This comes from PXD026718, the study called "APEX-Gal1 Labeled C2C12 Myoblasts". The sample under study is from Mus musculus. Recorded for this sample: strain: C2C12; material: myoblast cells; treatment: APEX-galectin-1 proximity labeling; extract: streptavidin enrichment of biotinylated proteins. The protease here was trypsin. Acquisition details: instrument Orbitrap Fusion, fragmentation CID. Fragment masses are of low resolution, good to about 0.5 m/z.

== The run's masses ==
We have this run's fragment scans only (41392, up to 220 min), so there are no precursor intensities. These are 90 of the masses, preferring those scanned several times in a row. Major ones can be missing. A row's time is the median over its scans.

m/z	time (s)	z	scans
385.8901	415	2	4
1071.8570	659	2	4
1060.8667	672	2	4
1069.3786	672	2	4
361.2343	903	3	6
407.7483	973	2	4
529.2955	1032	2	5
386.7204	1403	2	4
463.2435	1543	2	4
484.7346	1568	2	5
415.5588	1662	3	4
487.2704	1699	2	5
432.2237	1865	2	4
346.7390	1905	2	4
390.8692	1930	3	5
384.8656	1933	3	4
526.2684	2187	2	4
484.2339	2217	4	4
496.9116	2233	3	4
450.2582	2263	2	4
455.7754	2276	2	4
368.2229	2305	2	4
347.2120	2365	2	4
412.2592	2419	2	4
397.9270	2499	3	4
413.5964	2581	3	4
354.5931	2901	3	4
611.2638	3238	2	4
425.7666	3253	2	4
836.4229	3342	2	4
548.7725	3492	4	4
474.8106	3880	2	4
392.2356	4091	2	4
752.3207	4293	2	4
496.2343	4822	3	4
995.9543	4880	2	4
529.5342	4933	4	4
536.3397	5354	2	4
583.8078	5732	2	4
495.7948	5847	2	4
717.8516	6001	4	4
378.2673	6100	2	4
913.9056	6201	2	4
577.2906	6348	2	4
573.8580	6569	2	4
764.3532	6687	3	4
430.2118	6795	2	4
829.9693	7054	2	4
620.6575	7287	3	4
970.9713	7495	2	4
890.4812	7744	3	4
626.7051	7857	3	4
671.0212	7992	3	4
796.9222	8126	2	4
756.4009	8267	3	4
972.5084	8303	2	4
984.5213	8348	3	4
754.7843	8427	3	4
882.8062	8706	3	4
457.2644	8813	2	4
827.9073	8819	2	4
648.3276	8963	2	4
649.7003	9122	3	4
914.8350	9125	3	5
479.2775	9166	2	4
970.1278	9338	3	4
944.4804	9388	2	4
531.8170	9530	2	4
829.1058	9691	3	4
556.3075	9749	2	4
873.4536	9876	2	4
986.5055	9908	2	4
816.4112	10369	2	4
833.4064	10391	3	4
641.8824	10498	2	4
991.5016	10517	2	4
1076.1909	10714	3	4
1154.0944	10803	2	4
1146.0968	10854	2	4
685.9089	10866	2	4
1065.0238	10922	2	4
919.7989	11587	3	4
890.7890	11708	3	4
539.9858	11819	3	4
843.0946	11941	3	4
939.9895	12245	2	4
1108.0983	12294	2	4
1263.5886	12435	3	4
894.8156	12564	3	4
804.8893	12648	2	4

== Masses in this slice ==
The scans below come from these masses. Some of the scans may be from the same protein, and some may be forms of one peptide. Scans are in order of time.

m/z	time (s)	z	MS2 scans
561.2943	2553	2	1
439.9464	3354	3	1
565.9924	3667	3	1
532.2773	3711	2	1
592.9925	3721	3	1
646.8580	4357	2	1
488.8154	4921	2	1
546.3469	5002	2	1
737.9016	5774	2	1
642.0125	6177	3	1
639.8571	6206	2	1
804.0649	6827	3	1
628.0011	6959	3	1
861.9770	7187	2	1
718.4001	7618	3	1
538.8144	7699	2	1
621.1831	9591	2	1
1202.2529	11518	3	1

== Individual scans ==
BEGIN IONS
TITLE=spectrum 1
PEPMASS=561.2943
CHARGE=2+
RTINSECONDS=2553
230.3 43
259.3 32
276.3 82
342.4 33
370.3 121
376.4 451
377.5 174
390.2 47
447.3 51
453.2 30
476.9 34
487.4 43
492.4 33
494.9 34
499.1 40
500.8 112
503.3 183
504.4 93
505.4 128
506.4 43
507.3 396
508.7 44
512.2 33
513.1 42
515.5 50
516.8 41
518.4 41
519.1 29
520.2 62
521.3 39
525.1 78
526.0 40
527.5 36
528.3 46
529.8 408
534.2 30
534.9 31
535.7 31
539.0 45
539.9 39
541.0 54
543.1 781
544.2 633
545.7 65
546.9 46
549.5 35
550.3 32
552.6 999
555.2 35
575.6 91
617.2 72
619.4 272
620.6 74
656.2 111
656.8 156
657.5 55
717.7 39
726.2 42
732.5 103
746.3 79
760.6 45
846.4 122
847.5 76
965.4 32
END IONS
Suggested sequence: M[+15.9949]QNLNEK[+229.1629]
Estimated confidence: 99%
Protein: Inhibitor of nuclear factor kappa-B kinase-interacting protein (Ikbip, Q9DBZ1)
Identified fragments:
b_2: 276.3
y_1: 376.4
b_3: 390.2
y_2-H2O: 487.4
b_4: 503.3
y_2: 505.4
y_2 iso1: 506.4
p-H2O++: 552.6
b_5: 617.2
y_3: 619.4
y_3 iso1: 620.6
y_4: 732.5
b_6: 746.3
y_5: 846.4
y_5 iso1: 847.5

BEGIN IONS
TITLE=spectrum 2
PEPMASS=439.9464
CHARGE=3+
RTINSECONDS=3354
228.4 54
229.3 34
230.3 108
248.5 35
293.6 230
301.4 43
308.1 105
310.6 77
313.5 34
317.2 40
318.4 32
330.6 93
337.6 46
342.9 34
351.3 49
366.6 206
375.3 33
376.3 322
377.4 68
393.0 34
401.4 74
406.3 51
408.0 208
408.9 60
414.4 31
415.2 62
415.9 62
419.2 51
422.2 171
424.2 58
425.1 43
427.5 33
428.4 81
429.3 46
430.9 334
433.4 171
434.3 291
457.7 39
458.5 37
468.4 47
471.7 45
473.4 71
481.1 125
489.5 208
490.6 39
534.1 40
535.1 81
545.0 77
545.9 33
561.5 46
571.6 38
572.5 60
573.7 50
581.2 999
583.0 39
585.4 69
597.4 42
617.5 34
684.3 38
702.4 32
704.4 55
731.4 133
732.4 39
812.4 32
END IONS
Suggested sequence: [+229.1629]-SRIDQLK[+229.1629]
Estimated confidence: 98%
Protein: Zinc finger CCCH domain-containing protein 13 (Zc3h13, E9Q784)
Identified fragments:
b_3++: 293.6
b_1: 317.2
y_4++: 366.6
y_1: 376.3
y_1 iso1: 377.4
p-H2O+++: 434.3
b_2: 473.4
y_2: 489.5
y_2 iso1: 490.6
y_3: 617.5

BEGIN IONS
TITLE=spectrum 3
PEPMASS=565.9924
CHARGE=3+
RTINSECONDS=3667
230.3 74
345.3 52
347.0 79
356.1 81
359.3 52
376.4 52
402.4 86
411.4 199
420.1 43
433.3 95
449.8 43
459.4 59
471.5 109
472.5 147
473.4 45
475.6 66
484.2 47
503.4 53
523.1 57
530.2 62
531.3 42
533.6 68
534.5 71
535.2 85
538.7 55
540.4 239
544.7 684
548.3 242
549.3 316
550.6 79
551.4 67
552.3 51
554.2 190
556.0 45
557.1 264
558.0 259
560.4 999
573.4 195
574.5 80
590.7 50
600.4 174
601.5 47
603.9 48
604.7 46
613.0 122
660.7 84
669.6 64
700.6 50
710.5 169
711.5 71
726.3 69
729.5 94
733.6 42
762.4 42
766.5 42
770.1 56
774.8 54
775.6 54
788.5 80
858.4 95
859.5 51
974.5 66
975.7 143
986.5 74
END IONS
Suggested sequence: K[+229.1629]LEEEQHTLLAR
Estimated confidence: 90%
Protein: Inhibitor of nuclear factor kappa-B kinase-interacting protein (Ikbip, Q9DBZ1)
Identified fragments:
y_3: 359.3
b_2: 471.5
y_4: 472.5
y_4 iso1: 473.4
y_9++: 549.3
p-H2O+++: 560.4
y_5: 573.4
y_5 iso1: 574.5
b_3: 600.4
b_3 iso1: 601.5
b_8++: 613.0
y_6: 710.5
b_4: 729.5
b_5: 858.4
b_5 iso1: 859.5
b_6: 986.5

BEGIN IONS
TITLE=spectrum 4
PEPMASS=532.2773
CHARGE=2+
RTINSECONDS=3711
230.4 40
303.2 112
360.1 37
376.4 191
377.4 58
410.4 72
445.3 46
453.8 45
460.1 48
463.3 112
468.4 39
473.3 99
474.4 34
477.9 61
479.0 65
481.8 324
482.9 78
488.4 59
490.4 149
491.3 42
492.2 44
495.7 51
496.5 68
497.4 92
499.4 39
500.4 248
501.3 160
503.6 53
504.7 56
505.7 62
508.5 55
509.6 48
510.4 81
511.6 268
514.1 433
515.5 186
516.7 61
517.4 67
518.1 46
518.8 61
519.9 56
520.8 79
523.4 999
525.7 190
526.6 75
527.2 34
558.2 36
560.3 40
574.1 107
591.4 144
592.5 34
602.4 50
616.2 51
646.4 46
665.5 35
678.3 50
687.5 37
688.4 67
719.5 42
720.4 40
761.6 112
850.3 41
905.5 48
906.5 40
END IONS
Suggested sequence: DEDLTNK[+229.1629]
Estimated confidence: 98%
Protein: Inhibitor of nuclear factor kappa-B kinase-interacting protein (Ikbip, Q9DBZ1)
Identified fragments:
b_3: 360.1
y_1: 376.4
y_1 iso1: 377.4
b_4: 473.3
b_4 iso1: 474.4
y_2: 490.4
y_2 iso1: 491.3
p-H2O++: 523.4
b_5: 574.1
y_3: 591.4
y_3 iso1: 592.5
y_4-NH3: 687.5
b_6: 688.4

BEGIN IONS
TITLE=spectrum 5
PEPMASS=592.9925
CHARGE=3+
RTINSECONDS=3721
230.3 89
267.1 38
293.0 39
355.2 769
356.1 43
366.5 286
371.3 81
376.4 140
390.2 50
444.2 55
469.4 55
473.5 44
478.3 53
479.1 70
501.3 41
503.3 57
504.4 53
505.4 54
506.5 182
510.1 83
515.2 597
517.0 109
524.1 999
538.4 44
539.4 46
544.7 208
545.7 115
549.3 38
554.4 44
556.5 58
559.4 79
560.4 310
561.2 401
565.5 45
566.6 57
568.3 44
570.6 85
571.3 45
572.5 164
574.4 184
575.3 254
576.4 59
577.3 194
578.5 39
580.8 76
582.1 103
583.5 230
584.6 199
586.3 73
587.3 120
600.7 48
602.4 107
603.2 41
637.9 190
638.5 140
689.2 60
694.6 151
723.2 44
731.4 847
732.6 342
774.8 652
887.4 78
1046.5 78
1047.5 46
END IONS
Suggested sequence: TQC[+57.0215]IADK[+229.1629]PEEK[+229.1629]
Estimated confidence: 99%
Protein: Latent-transforming growth factor beta-binding protein 3 (Ltbp3, Q61810)
Identified fragments:
b_2: 230.3
y_4++: 366.5
y_1: 376.4
b_3: 390.2
b_4: 503.3
y_2: 505.4
y_9+++: 517.0
b_7++: 524.1
b_8++: 572.5
b_5: 574.4
p-H2O+++: 587.3
y_6++: 602.4
y_7++: 637.9
b_6: 689.2
y_8++: 694.6
y_4: 731.4
y_9++: 774.8
b_7: 1046.5
b_7 iso1: 1047.5

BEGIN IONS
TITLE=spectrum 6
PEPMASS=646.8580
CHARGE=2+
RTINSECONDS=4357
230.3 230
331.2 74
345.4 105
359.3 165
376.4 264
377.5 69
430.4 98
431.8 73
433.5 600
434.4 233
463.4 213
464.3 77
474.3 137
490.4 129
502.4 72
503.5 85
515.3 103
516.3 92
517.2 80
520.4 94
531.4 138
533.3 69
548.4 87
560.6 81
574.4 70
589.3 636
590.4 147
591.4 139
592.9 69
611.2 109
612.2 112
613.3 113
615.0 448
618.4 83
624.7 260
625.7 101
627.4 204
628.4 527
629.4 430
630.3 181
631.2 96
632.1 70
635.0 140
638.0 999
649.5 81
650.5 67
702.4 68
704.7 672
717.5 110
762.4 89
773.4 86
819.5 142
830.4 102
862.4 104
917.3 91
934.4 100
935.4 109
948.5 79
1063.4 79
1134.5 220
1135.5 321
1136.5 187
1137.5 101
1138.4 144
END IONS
Against scan 4, this peptide measures about 229.16 Da heavier. Shared peaks include that scan's y_1, y_2 and y_3. Shifted by that mass: scan 4's b_3 to 589.3, b_4 to 702.4.
Suggested sequence: [+229.1629]-DEDLTNK[+229.1629]
Estimated confidence: 99%
Protein: Inhibitor of nuclear factor kappa-B kinase-interacting protein (Ikbip, Q9DBZ1)
Identified fragments:
b_1: 345.4
y_1-NH3: 359.3
y_1: 376.4
y_1 iso1: 377.5
b_2: 474.3
y_2: 490.4
y_3-NH3: 574.4
b_3: 589.3
b_3 iso1: 590.4
y_3: 591.4
p-H2O++: 638.0
b_4: 702.4
y_4: 704.7
y_5: 819.5
y_6: 948.5

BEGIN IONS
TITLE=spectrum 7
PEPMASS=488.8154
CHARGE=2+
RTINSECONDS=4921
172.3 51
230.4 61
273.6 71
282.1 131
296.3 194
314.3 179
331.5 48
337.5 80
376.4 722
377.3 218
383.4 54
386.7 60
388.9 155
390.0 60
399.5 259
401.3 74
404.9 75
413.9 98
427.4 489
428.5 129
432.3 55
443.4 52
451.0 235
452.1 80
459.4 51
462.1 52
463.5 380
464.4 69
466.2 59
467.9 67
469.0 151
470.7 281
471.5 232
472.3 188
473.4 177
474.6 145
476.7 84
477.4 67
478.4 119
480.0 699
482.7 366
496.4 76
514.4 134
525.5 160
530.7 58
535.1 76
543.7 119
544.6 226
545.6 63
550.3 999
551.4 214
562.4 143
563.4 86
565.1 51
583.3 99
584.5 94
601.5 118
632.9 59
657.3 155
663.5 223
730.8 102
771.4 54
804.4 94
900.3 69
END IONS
Suggested sequence: ISLISSK[+229.1629]
Estimated confidence: 99%
Protein: Inhibitor of nuclear factor kappa-B kinase-interacting protein (Ikbip, Q9DBZ1)
Identified fragments:
b_3-H2O: 296.3
b_3: 314.3
y_1: 376.4
y_1 iso1: 377.3
y_5++: 388.9
b_4: 427.4
b_4 iso1: 428.5
y_6++: 432.3
y_2: 463.5
y_2 iso1: 464.4
p-H2O++: 480.0
b_5-H2O: 496.4
b_5: 514.4
y_3: 550.3
y_3 iso1: 551.4
b_6: 601.5
y_4: 663.5

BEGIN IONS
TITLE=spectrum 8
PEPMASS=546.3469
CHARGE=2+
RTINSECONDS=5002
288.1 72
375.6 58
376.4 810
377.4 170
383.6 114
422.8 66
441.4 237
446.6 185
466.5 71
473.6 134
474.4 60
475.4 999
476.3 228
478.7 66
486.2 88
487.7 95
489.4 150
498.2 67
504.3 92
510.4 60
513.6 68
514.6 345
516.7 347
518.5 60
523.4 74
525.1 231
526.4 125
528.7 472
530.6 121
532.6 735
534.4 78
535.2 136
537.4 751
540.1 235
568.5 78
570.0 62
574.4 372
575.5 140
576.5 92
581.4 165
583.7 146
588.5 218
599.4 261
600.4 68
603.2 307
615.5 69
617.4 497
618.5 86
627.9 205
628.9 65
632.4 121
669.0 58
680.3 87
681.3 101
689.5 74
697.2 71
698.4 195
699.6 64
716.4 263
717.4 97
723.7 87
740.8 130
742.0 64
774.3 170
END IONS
Suggested sequence: TVTTLSIK[+229.1629]
Estimated confidence: 95%
Protein: Titin (Ttn, A2ASS6)
Identified fragments:
y_1: 376.4
y_1 iso1: 377.4
y_6++: 446.6
y_2: 489.4
b_5-H2O: 498.2
p-H2O++: 537.4
b_6: 603.2
y_4: 689.5
b_7-H2O: 698.4
b_7-H2O iso1: 699.6
b_7: 716.4
b_7 iso1: 717.4

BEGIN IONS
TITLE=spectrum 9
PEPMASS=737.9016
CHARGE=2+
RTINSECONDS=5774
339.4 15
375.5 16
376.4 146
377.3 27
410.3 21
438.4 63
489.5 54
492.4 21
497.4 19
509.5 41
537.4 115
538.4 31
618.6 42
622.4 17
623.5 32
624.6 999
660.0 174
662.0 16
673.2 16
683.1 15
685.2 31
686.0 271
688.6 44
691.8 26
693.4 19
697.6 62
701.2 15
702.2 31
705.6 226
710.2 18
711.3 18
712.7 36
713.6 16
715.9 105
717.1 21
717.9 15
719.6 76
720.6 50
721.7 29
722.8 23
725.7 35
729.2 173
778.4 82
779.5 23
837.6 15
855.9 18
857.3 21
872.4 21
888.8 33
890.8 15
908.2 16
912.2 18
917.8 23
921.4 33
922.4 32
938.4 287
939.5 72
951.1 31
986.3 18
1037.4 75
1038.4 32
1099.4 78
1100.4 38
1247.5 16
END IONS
Suggested sequence: VGAPLVC[+57.0215]C[+57.0215]EIK[+229.1629]
Estimated confidence: 99%
Protein: Fatty acid CoA ligase Acsl3 (Acsl3, Q9CZW4)
Identified fragments:
y_1: 376.4
y_1 iso1: 377.3
b_5: 438.4
y_2: 489.5
a_6: 509.5
b_6: 537.4
b_6 iso1: 538.4
y_3: 618.6
y_8++: 624.6
y_9++: 660.0
y_10++: 688.6
b_7: 697.6
p-H2O++: 729.2
y_4: 778.4
y_4 iso1: 779.5
y_5: 938.4
y_5 iso1: 939.5

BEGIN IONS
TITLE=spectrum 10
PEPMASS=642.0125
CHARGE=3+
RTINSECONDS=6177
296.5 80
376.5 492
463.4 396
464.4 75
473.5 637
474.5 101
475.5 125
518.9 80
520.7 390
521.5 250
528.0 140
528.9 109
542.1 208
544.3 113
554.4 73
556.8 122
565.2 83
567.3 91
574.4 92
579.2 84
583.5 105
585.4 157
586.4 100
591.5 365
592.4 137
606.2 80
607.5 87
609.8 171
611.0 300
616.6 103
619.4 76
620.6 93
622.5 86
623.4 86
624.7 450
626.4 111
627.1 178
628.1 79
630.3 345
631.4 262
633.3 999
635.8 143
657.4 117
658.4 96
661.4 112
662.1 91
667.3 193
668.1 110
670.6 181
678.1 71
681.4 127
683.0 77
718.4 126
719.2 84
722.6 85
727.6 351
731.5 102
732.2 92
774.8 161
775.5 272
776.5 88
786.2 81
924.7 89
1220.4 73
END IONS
Suggested sequence: LLQTESSEFQGLQSK[+229.1629]
Estimated confidence: 99%
Protein: Inhibitor of nuclear factor kappa-B kinase-interacting protein (Ikbip, Q9DBZ1)
Identified fragments:
y_3++: 296.5
y_1: 376.5
y_2: 463.4
y_2 iso1: 464.4
y_8++: 583.5
b_5: 585.4
y_3: 591.5
y_3 iso1: 592.4
b_11++: 611.0
y_9++: 627.1
b_12++: 667.3
y_10++: 670.6
b_13-H2O++: 722.6
b_13++: 731.5
b_11: 1220.4

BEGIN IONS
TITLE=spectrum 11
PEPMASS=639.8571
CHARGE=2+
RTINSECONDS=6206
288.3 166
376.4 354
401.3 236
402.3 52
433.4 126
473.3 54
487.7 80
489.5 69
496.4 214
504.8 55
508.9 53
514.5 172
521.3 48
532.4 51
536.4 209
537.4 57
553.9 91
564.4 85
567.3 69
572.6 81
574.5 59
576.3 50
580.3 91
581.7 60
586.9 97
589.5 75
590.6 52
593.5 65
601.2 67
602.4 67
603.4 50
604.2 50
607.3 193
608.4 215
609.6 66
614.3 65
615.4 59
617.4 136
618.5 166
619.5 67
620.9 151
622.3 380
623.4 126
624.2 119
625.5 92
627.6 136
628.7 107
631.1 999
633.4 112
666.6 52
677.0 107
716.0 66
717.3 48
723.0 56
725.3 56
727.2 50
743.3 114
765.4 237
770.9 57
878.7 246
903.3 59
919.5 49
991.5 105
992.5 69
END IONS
Suggested sequence: TWLLQTC[+57.0215]K[+229.1629]
Estimated confidence: 99%
Protein: Frizzled-7 (Fzd7, Q61090)
Identified fragments:
b_2: 288.3
y_1: 376.4
b_3: 401.3
b_3 iso1: 402.3
b_4-H2O or y_6++: 496.4
b_4: 514.5
y_2: 536.4
y_2 iso1: 537.4
y_7++: 589.5
b_5-NH3: 625.5
p-H2O++: 631.1
b_6-H2O: 725.3
b_6: 743.3
y_4: 765.4
y_5: 878.7
y_6: 991.5
y_6 iso1: 992.5

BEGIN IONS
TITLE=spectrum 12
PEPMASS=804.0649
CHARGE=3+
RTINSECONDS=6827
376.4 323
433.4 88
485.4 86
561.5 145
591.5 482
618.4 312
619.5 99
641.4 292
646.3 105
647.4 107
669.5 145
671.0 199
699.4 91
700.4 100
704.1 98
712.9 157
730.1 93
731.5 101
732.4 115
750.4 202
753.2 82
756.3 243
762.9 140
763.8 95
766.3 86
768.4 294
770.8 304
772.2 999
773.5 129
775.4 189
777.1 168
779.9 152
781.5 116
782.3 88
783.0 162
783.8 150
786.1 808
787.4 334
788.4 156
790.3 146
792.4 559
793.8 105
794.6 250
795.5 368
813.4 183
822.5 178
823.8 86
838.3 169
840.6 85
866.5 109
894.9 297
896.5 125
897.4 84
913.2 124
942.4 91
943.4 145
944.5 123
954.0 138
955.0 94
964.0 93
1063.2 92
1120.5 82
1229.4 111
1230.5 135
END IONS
Suggested sequence: IGGDAATTVNNNTPDFGFGGQK[+229.1629]
Estimated confidence: 99%
Protein: Far upstream element-binding protein 2 (Khsrp, Q3U0V1)
Identified fragments:
y_1: 376.4
b_6 or y_7++: 485.4
y_3: 561.5
y_9++: 591.5
y_4: 618.4
y_4 iso1: 619.5
b_9-H2O: 768.4
b_16-H2O++: 786.1
y_6: 822.5
y_15++: 913.2
b_20++: 954.0
y_20++: 1120.5

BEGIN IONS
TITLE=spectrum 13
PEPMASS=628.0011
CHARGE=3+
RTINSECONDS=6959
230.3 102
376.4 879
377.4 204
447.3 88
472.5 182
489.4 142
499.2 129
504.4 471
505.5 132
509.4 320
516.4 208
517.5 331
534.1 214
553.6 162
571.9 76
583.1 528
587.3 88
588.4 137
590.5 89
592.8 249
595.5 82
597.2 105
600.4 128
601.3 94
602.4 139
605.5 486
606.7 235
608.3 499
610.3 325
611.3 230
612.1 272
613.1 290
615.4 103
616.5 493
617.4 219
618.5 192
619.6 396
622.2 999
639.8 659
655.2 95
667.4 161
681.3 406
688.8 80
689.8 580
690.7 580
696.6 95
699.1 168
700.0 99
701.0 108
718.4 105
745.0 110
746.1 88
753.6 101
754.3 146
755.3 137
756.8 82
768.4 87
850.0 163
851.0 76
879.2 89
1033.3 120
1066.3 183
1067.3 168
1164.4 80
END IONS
Suggested sequence: [+229.1629]-DIETSEEMLTQK[+229.1629]
Estimated confidence: 99%
Protein: Inhibitor of nuclear factor kappa-B kinase-interacting protein (Ikbip, Q9DBZ1)
Identified fragments:
y_1: 376.4
y_1 iso1: 377.4
y_2: 504.4
y_2 iso1: 505.5
b_7++: 517.5
b_8++: 583.1
y_3: 605.5
p-H2O+++: 622.2
b_9++: 639.8
b_10-H2O++: 681.3
b_10++: 689.8
y_4: 718.4
b_11-H2O++: 745.0
b_11++: 754.3

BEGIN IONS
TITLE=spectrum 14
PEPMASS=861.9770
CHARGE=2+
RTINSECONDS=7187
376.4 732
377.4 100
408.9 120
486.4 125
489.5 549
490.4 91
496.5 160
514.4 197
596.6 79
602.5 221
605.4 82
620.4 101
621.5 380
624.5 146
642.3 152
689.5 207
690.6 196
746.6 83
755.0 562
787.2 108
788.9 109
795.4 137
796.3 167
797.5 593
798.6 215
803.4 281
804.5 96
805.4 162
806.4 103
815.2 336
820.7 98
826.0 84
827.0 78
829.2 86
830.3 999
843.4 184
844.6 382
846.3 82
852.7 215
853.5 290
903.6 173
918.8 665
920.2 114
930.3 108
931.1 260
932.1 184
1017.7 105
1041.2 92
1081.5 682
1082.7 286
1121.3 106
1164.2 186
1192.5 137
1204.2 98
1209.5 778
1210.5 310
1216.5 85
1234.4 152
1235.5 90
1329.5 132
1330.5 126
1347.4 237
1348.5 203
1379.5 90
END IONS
Suggested sequence: TLEGIQYDNSLLK[+229.1629]
Estimated confidence: 99%
Protein: Inhibitor of nuclear factor kappa-B kinase-interacting protein (Ikbip, Q9DBZ1)
Identified fragments:
y_1: 376.4
y_1 iso1: 377.4
a_5: 486.4
y_2: 489.5
y_2 iso1: 490.4
b_5: 514.4
y_8-H2O++: 596.6
y_3: 602.5
y_8++: 605.4
b_6-H2O: 624.5
b_6: 642.3
y_4: 689.5
y_11++: 755.0
y_5: 803.4
y_5 iso1: 804.5
b_7: 805.4
b_7 iso1: 806.4
y_6: 918.8
y_7: 1081.5
y_7 iso1: 1082.7
b_10: 1121.3
y_8: 1209.5
y_8 iso1: 1210.5
b_11-H2O: 1216.5
b_11: 1234.4
b_11 iso1: 1235.5

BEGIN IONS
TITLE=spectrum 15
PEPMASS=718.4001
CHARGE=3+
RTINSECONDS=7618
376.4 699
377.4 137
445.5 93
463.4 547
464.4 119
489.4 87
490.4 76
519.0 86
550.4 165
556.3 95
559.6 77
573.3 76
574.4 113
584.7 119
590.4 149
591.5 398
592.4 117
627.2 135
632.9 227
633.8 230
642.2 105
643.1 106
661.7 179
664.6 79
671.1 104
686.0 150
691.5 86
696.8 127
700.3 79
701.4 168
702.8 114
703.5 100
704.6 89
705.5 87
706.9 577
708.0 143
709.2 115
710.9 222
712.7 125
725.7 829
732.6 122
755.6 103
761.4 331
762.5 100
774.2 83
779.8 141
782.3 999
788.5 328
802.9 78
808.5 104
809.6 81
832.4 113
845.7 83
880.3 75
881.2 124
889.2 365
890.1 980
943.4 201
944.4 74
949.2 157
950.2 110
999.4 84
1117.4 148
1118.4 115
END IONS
Against scan 10, this peptide measures about 229.16 Da heavier. Recurring here: that scan's y_1, y_2, y_3 and y_9++. Moved by the same mass, divided by the ion's charge: that scan's b_11++ to 725.7, b_12++ to 782.3.
Suggested sequence: [+229.1629]-LLQTESSEFQGLQSK[+229.1629]
Estimated confidence: 99%
Protein: Inhibitor of nuclear factor kappa-B kinase-interacting protein (Ikbip, Q9DBZ1)
Identified fragments:
y_1: 376.4
y_1 iso1: 377.4
y_6++ or y_2-H2O: 445.5
y_2: 463.4
y_2 iso1: 464.4
y_7++: 519.0
a_3: 556.3
b_8++: 559.6
y_3-H2O: 573.3
y_3-NH3 or y_8-H2O++: 574.4
y_3: 591.5
y_3 iso1: 592.4
y_9++: 627.2
b_9++: 632.9
p-H2O+++: 712.7
b_11++: 725.7
y_5: 761.4
y_5 iso1: 762.5
b_12++: 782.3
b_8: 1117.4
b_8 iso1: 1118.4

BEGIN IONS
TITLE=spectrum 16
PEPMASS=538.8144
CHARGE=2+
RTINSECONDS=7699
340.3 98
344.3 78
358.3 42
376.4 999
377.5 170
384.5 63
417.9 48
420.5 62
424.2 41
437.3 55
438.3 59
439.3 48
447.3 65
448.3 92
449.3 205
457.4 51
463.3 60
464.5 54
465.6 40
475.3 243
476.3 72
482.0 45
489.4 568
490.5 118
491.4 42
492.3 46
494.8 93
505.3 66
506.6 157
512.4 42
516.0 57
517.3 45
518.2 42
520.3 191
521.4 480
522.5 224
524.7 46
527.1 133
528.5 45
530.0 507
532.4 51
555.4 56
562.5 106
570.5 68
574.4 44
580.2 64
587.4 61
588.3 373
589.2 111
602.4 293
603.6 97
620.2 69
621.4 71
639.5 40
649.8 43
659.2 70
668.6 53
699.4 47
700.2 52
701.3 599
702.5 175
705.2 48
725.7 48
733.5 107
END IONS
Suggested sequence: DLDMLIK[+229.1629]
Estimated confidence: 90%
Protein: Nucleobindin-2 (Nucb2, P81117)
Identified fragments:
b_3: 344.3
y_1: 376.4
y_1 iso1: 377.5
b_4: 475.3
b_4 iso1: 476.3
y_2: 489.4
y_2 iso1: 490.5
p-H2O++: 530.0
b_5: 588.3
b_5 iso1: 589.2
y_3: 602.4
y_3 iso1: 603.6
b_6: 701.3
b_6 iso1: 702.5
y_4: 733.5

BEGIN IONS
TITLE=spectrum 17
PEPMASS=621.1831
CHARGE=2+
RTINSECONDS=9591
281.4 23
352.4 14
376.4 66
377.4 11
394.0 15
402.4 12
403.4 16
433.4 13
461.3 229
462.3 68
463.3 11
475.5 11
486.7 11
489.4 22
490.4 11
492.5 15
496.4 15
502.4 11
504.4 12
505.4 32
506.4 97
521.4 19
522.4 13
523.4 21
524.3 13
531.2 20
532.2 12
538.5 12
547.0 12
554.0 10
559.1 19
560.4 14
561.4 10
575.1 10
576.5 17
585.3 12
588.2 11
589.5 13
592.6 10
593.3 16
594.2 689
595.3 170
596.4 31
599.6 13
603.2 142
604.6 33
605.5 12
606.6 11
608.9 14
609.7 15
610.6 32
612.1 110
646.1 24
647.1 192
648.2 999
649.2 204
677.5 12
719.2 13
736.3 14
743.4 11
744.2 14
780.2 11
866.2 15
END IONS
Suggested sequence: none found

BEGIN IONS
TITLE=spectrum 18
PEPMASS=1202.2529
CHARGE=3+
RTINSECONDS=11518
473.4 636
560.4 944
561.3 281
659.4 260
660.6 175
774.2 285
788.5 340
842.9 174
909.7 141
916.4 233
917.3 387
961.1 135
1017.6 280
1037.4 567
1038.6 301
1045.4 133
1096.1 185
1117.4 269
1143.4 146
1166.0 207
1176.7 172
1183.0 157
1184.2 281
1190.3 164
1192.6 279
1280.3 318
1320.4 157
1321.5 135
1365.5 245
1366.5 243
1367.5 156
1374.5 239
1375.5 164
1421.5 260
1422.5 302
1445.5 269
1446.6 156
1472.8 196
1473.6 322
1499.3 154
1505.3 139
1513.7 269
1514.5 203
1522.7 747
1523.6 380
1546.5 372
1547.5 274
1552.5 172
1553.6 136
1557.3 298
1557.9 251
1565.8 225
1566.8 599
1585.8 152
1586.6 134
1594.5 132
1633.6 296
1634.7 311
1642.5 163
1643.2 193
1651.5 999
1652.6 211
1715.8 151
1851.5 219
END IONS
Suggested sequence: [+229.1629]-LESTENTLQEATSSISLM[+15.9949]TQ[+0.9840]FEQEVSGLQR at M+2
Estimated confidence: 75%
Also possible: [+229.1629]-LESTENTLQEATSSISLM[+15.9949]TQFEQEVSGLQR at M+3 - 5%; other - 20%
Protein: Inhibitor of nuclear factor kappa-B kinase-interacting protein (Ikbip, Q9DBZ1), if the peptide is right
Identified fragments under the best match:
y_4: 473.4
y_5: 560.4
y_5 iso1: 561.3
y_6: 659.4
y_7: 788.5
y_8: 916.4
b_15++: 917.3
b_16++: 961.1
b_17++: 1017.6
y_9: 1045.4
b_8: 1117.4
y_10: 1192.6
b_10: 1374.5
b_10 iso1: 1375.5
y_12: 1422.5
b_11: 1445.5
b_11 iso1: 1446.6
b_24++: 1472.8
y_27++: 1522.7
b_12: 1546.5
b_12 iso1: 1547.5
y_13-NH3: 1552.5
y_13-NH3 iso1: 1553.6
b_26++: 1565.8
b_27++: 1594.5
b_13: 1633.6
b_13 iso1: 1634.7

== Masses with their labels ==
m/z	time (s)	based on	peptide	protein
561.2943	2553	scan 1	M[+15.9949]QNLNEK[+229.1629]	Ikbip
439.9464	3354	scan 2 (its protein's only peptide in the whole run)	[+229.1629]-SRIDQLK[+229.1629]	Zc3h13 (rests on one peptide)
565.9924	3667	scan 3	K[+229.1629]LEEEQHTLLAR	Ikbip
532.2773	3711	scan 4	DEDLTNK[+229.1629]	Ikbip
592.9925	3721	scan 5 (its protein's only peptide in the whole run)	TQC[+57.0215]IADK[+229.1629]PEEK[+229.1629]	Ltbp3 (rests on one peptide)
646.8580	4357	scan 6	[+229.1629]-DEDLTNK[+229.1629]	Ikbip
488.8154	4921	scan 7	ISLISSK[+229.1629]	Ikbip
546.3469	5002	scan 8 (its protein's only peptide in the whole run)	TVTTLSIK[+229.1629]	Ttn (rests on one peptide)
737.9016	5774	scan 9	VGAPLVC[+57.0215]C[+57.0215]EIK[+229.1629]	Acsl3
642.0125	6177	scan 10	LLQTESSEFQGLQSK[+229.1629]	Ikbip
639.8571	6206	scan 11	TWLLQTC[+57.0215]K[+229.1629]	Fzd7
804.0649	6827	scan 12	IGGDAATTVNNNTPDFGFGGQK[+229.1629]	Khsrp
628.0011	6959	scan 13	[+229.1629]-DIETSEEMLTQK[+229.1629]	Ikbip
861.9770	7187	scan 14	TLEGIQYDNSLLK[+229.1629]	Ikbip
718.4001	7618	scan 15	[+229.1629]-LLQTESSEFQGLQSK[+229.1629]	Ikbip
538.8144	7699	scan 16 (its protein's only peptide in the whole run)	DLDMLIK[+229.1629]	Nucb2 (rests on one peptide)
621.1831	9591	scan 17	unknown	-
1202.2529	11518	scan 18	[+229.1629]-LESTENTLQEATSSISLM[+15.9949]TQ[+0.9840]FEQEVSGLQR at M+2 (uncertain)	Ikbip, if the peptide is right

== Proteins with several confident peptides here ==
- Scans 1, 3, 4, 6, 7, 10, 13, 14 and 15: 7 peptides of Inhibitor of nuclear factor kappa-B kinase-interacting protein (Ikbip, Q9DBZ1). These scans cover residues 75-96, 130-148, 237-255 and 321-333 of its 373 residues. Scan 18 may belong here too.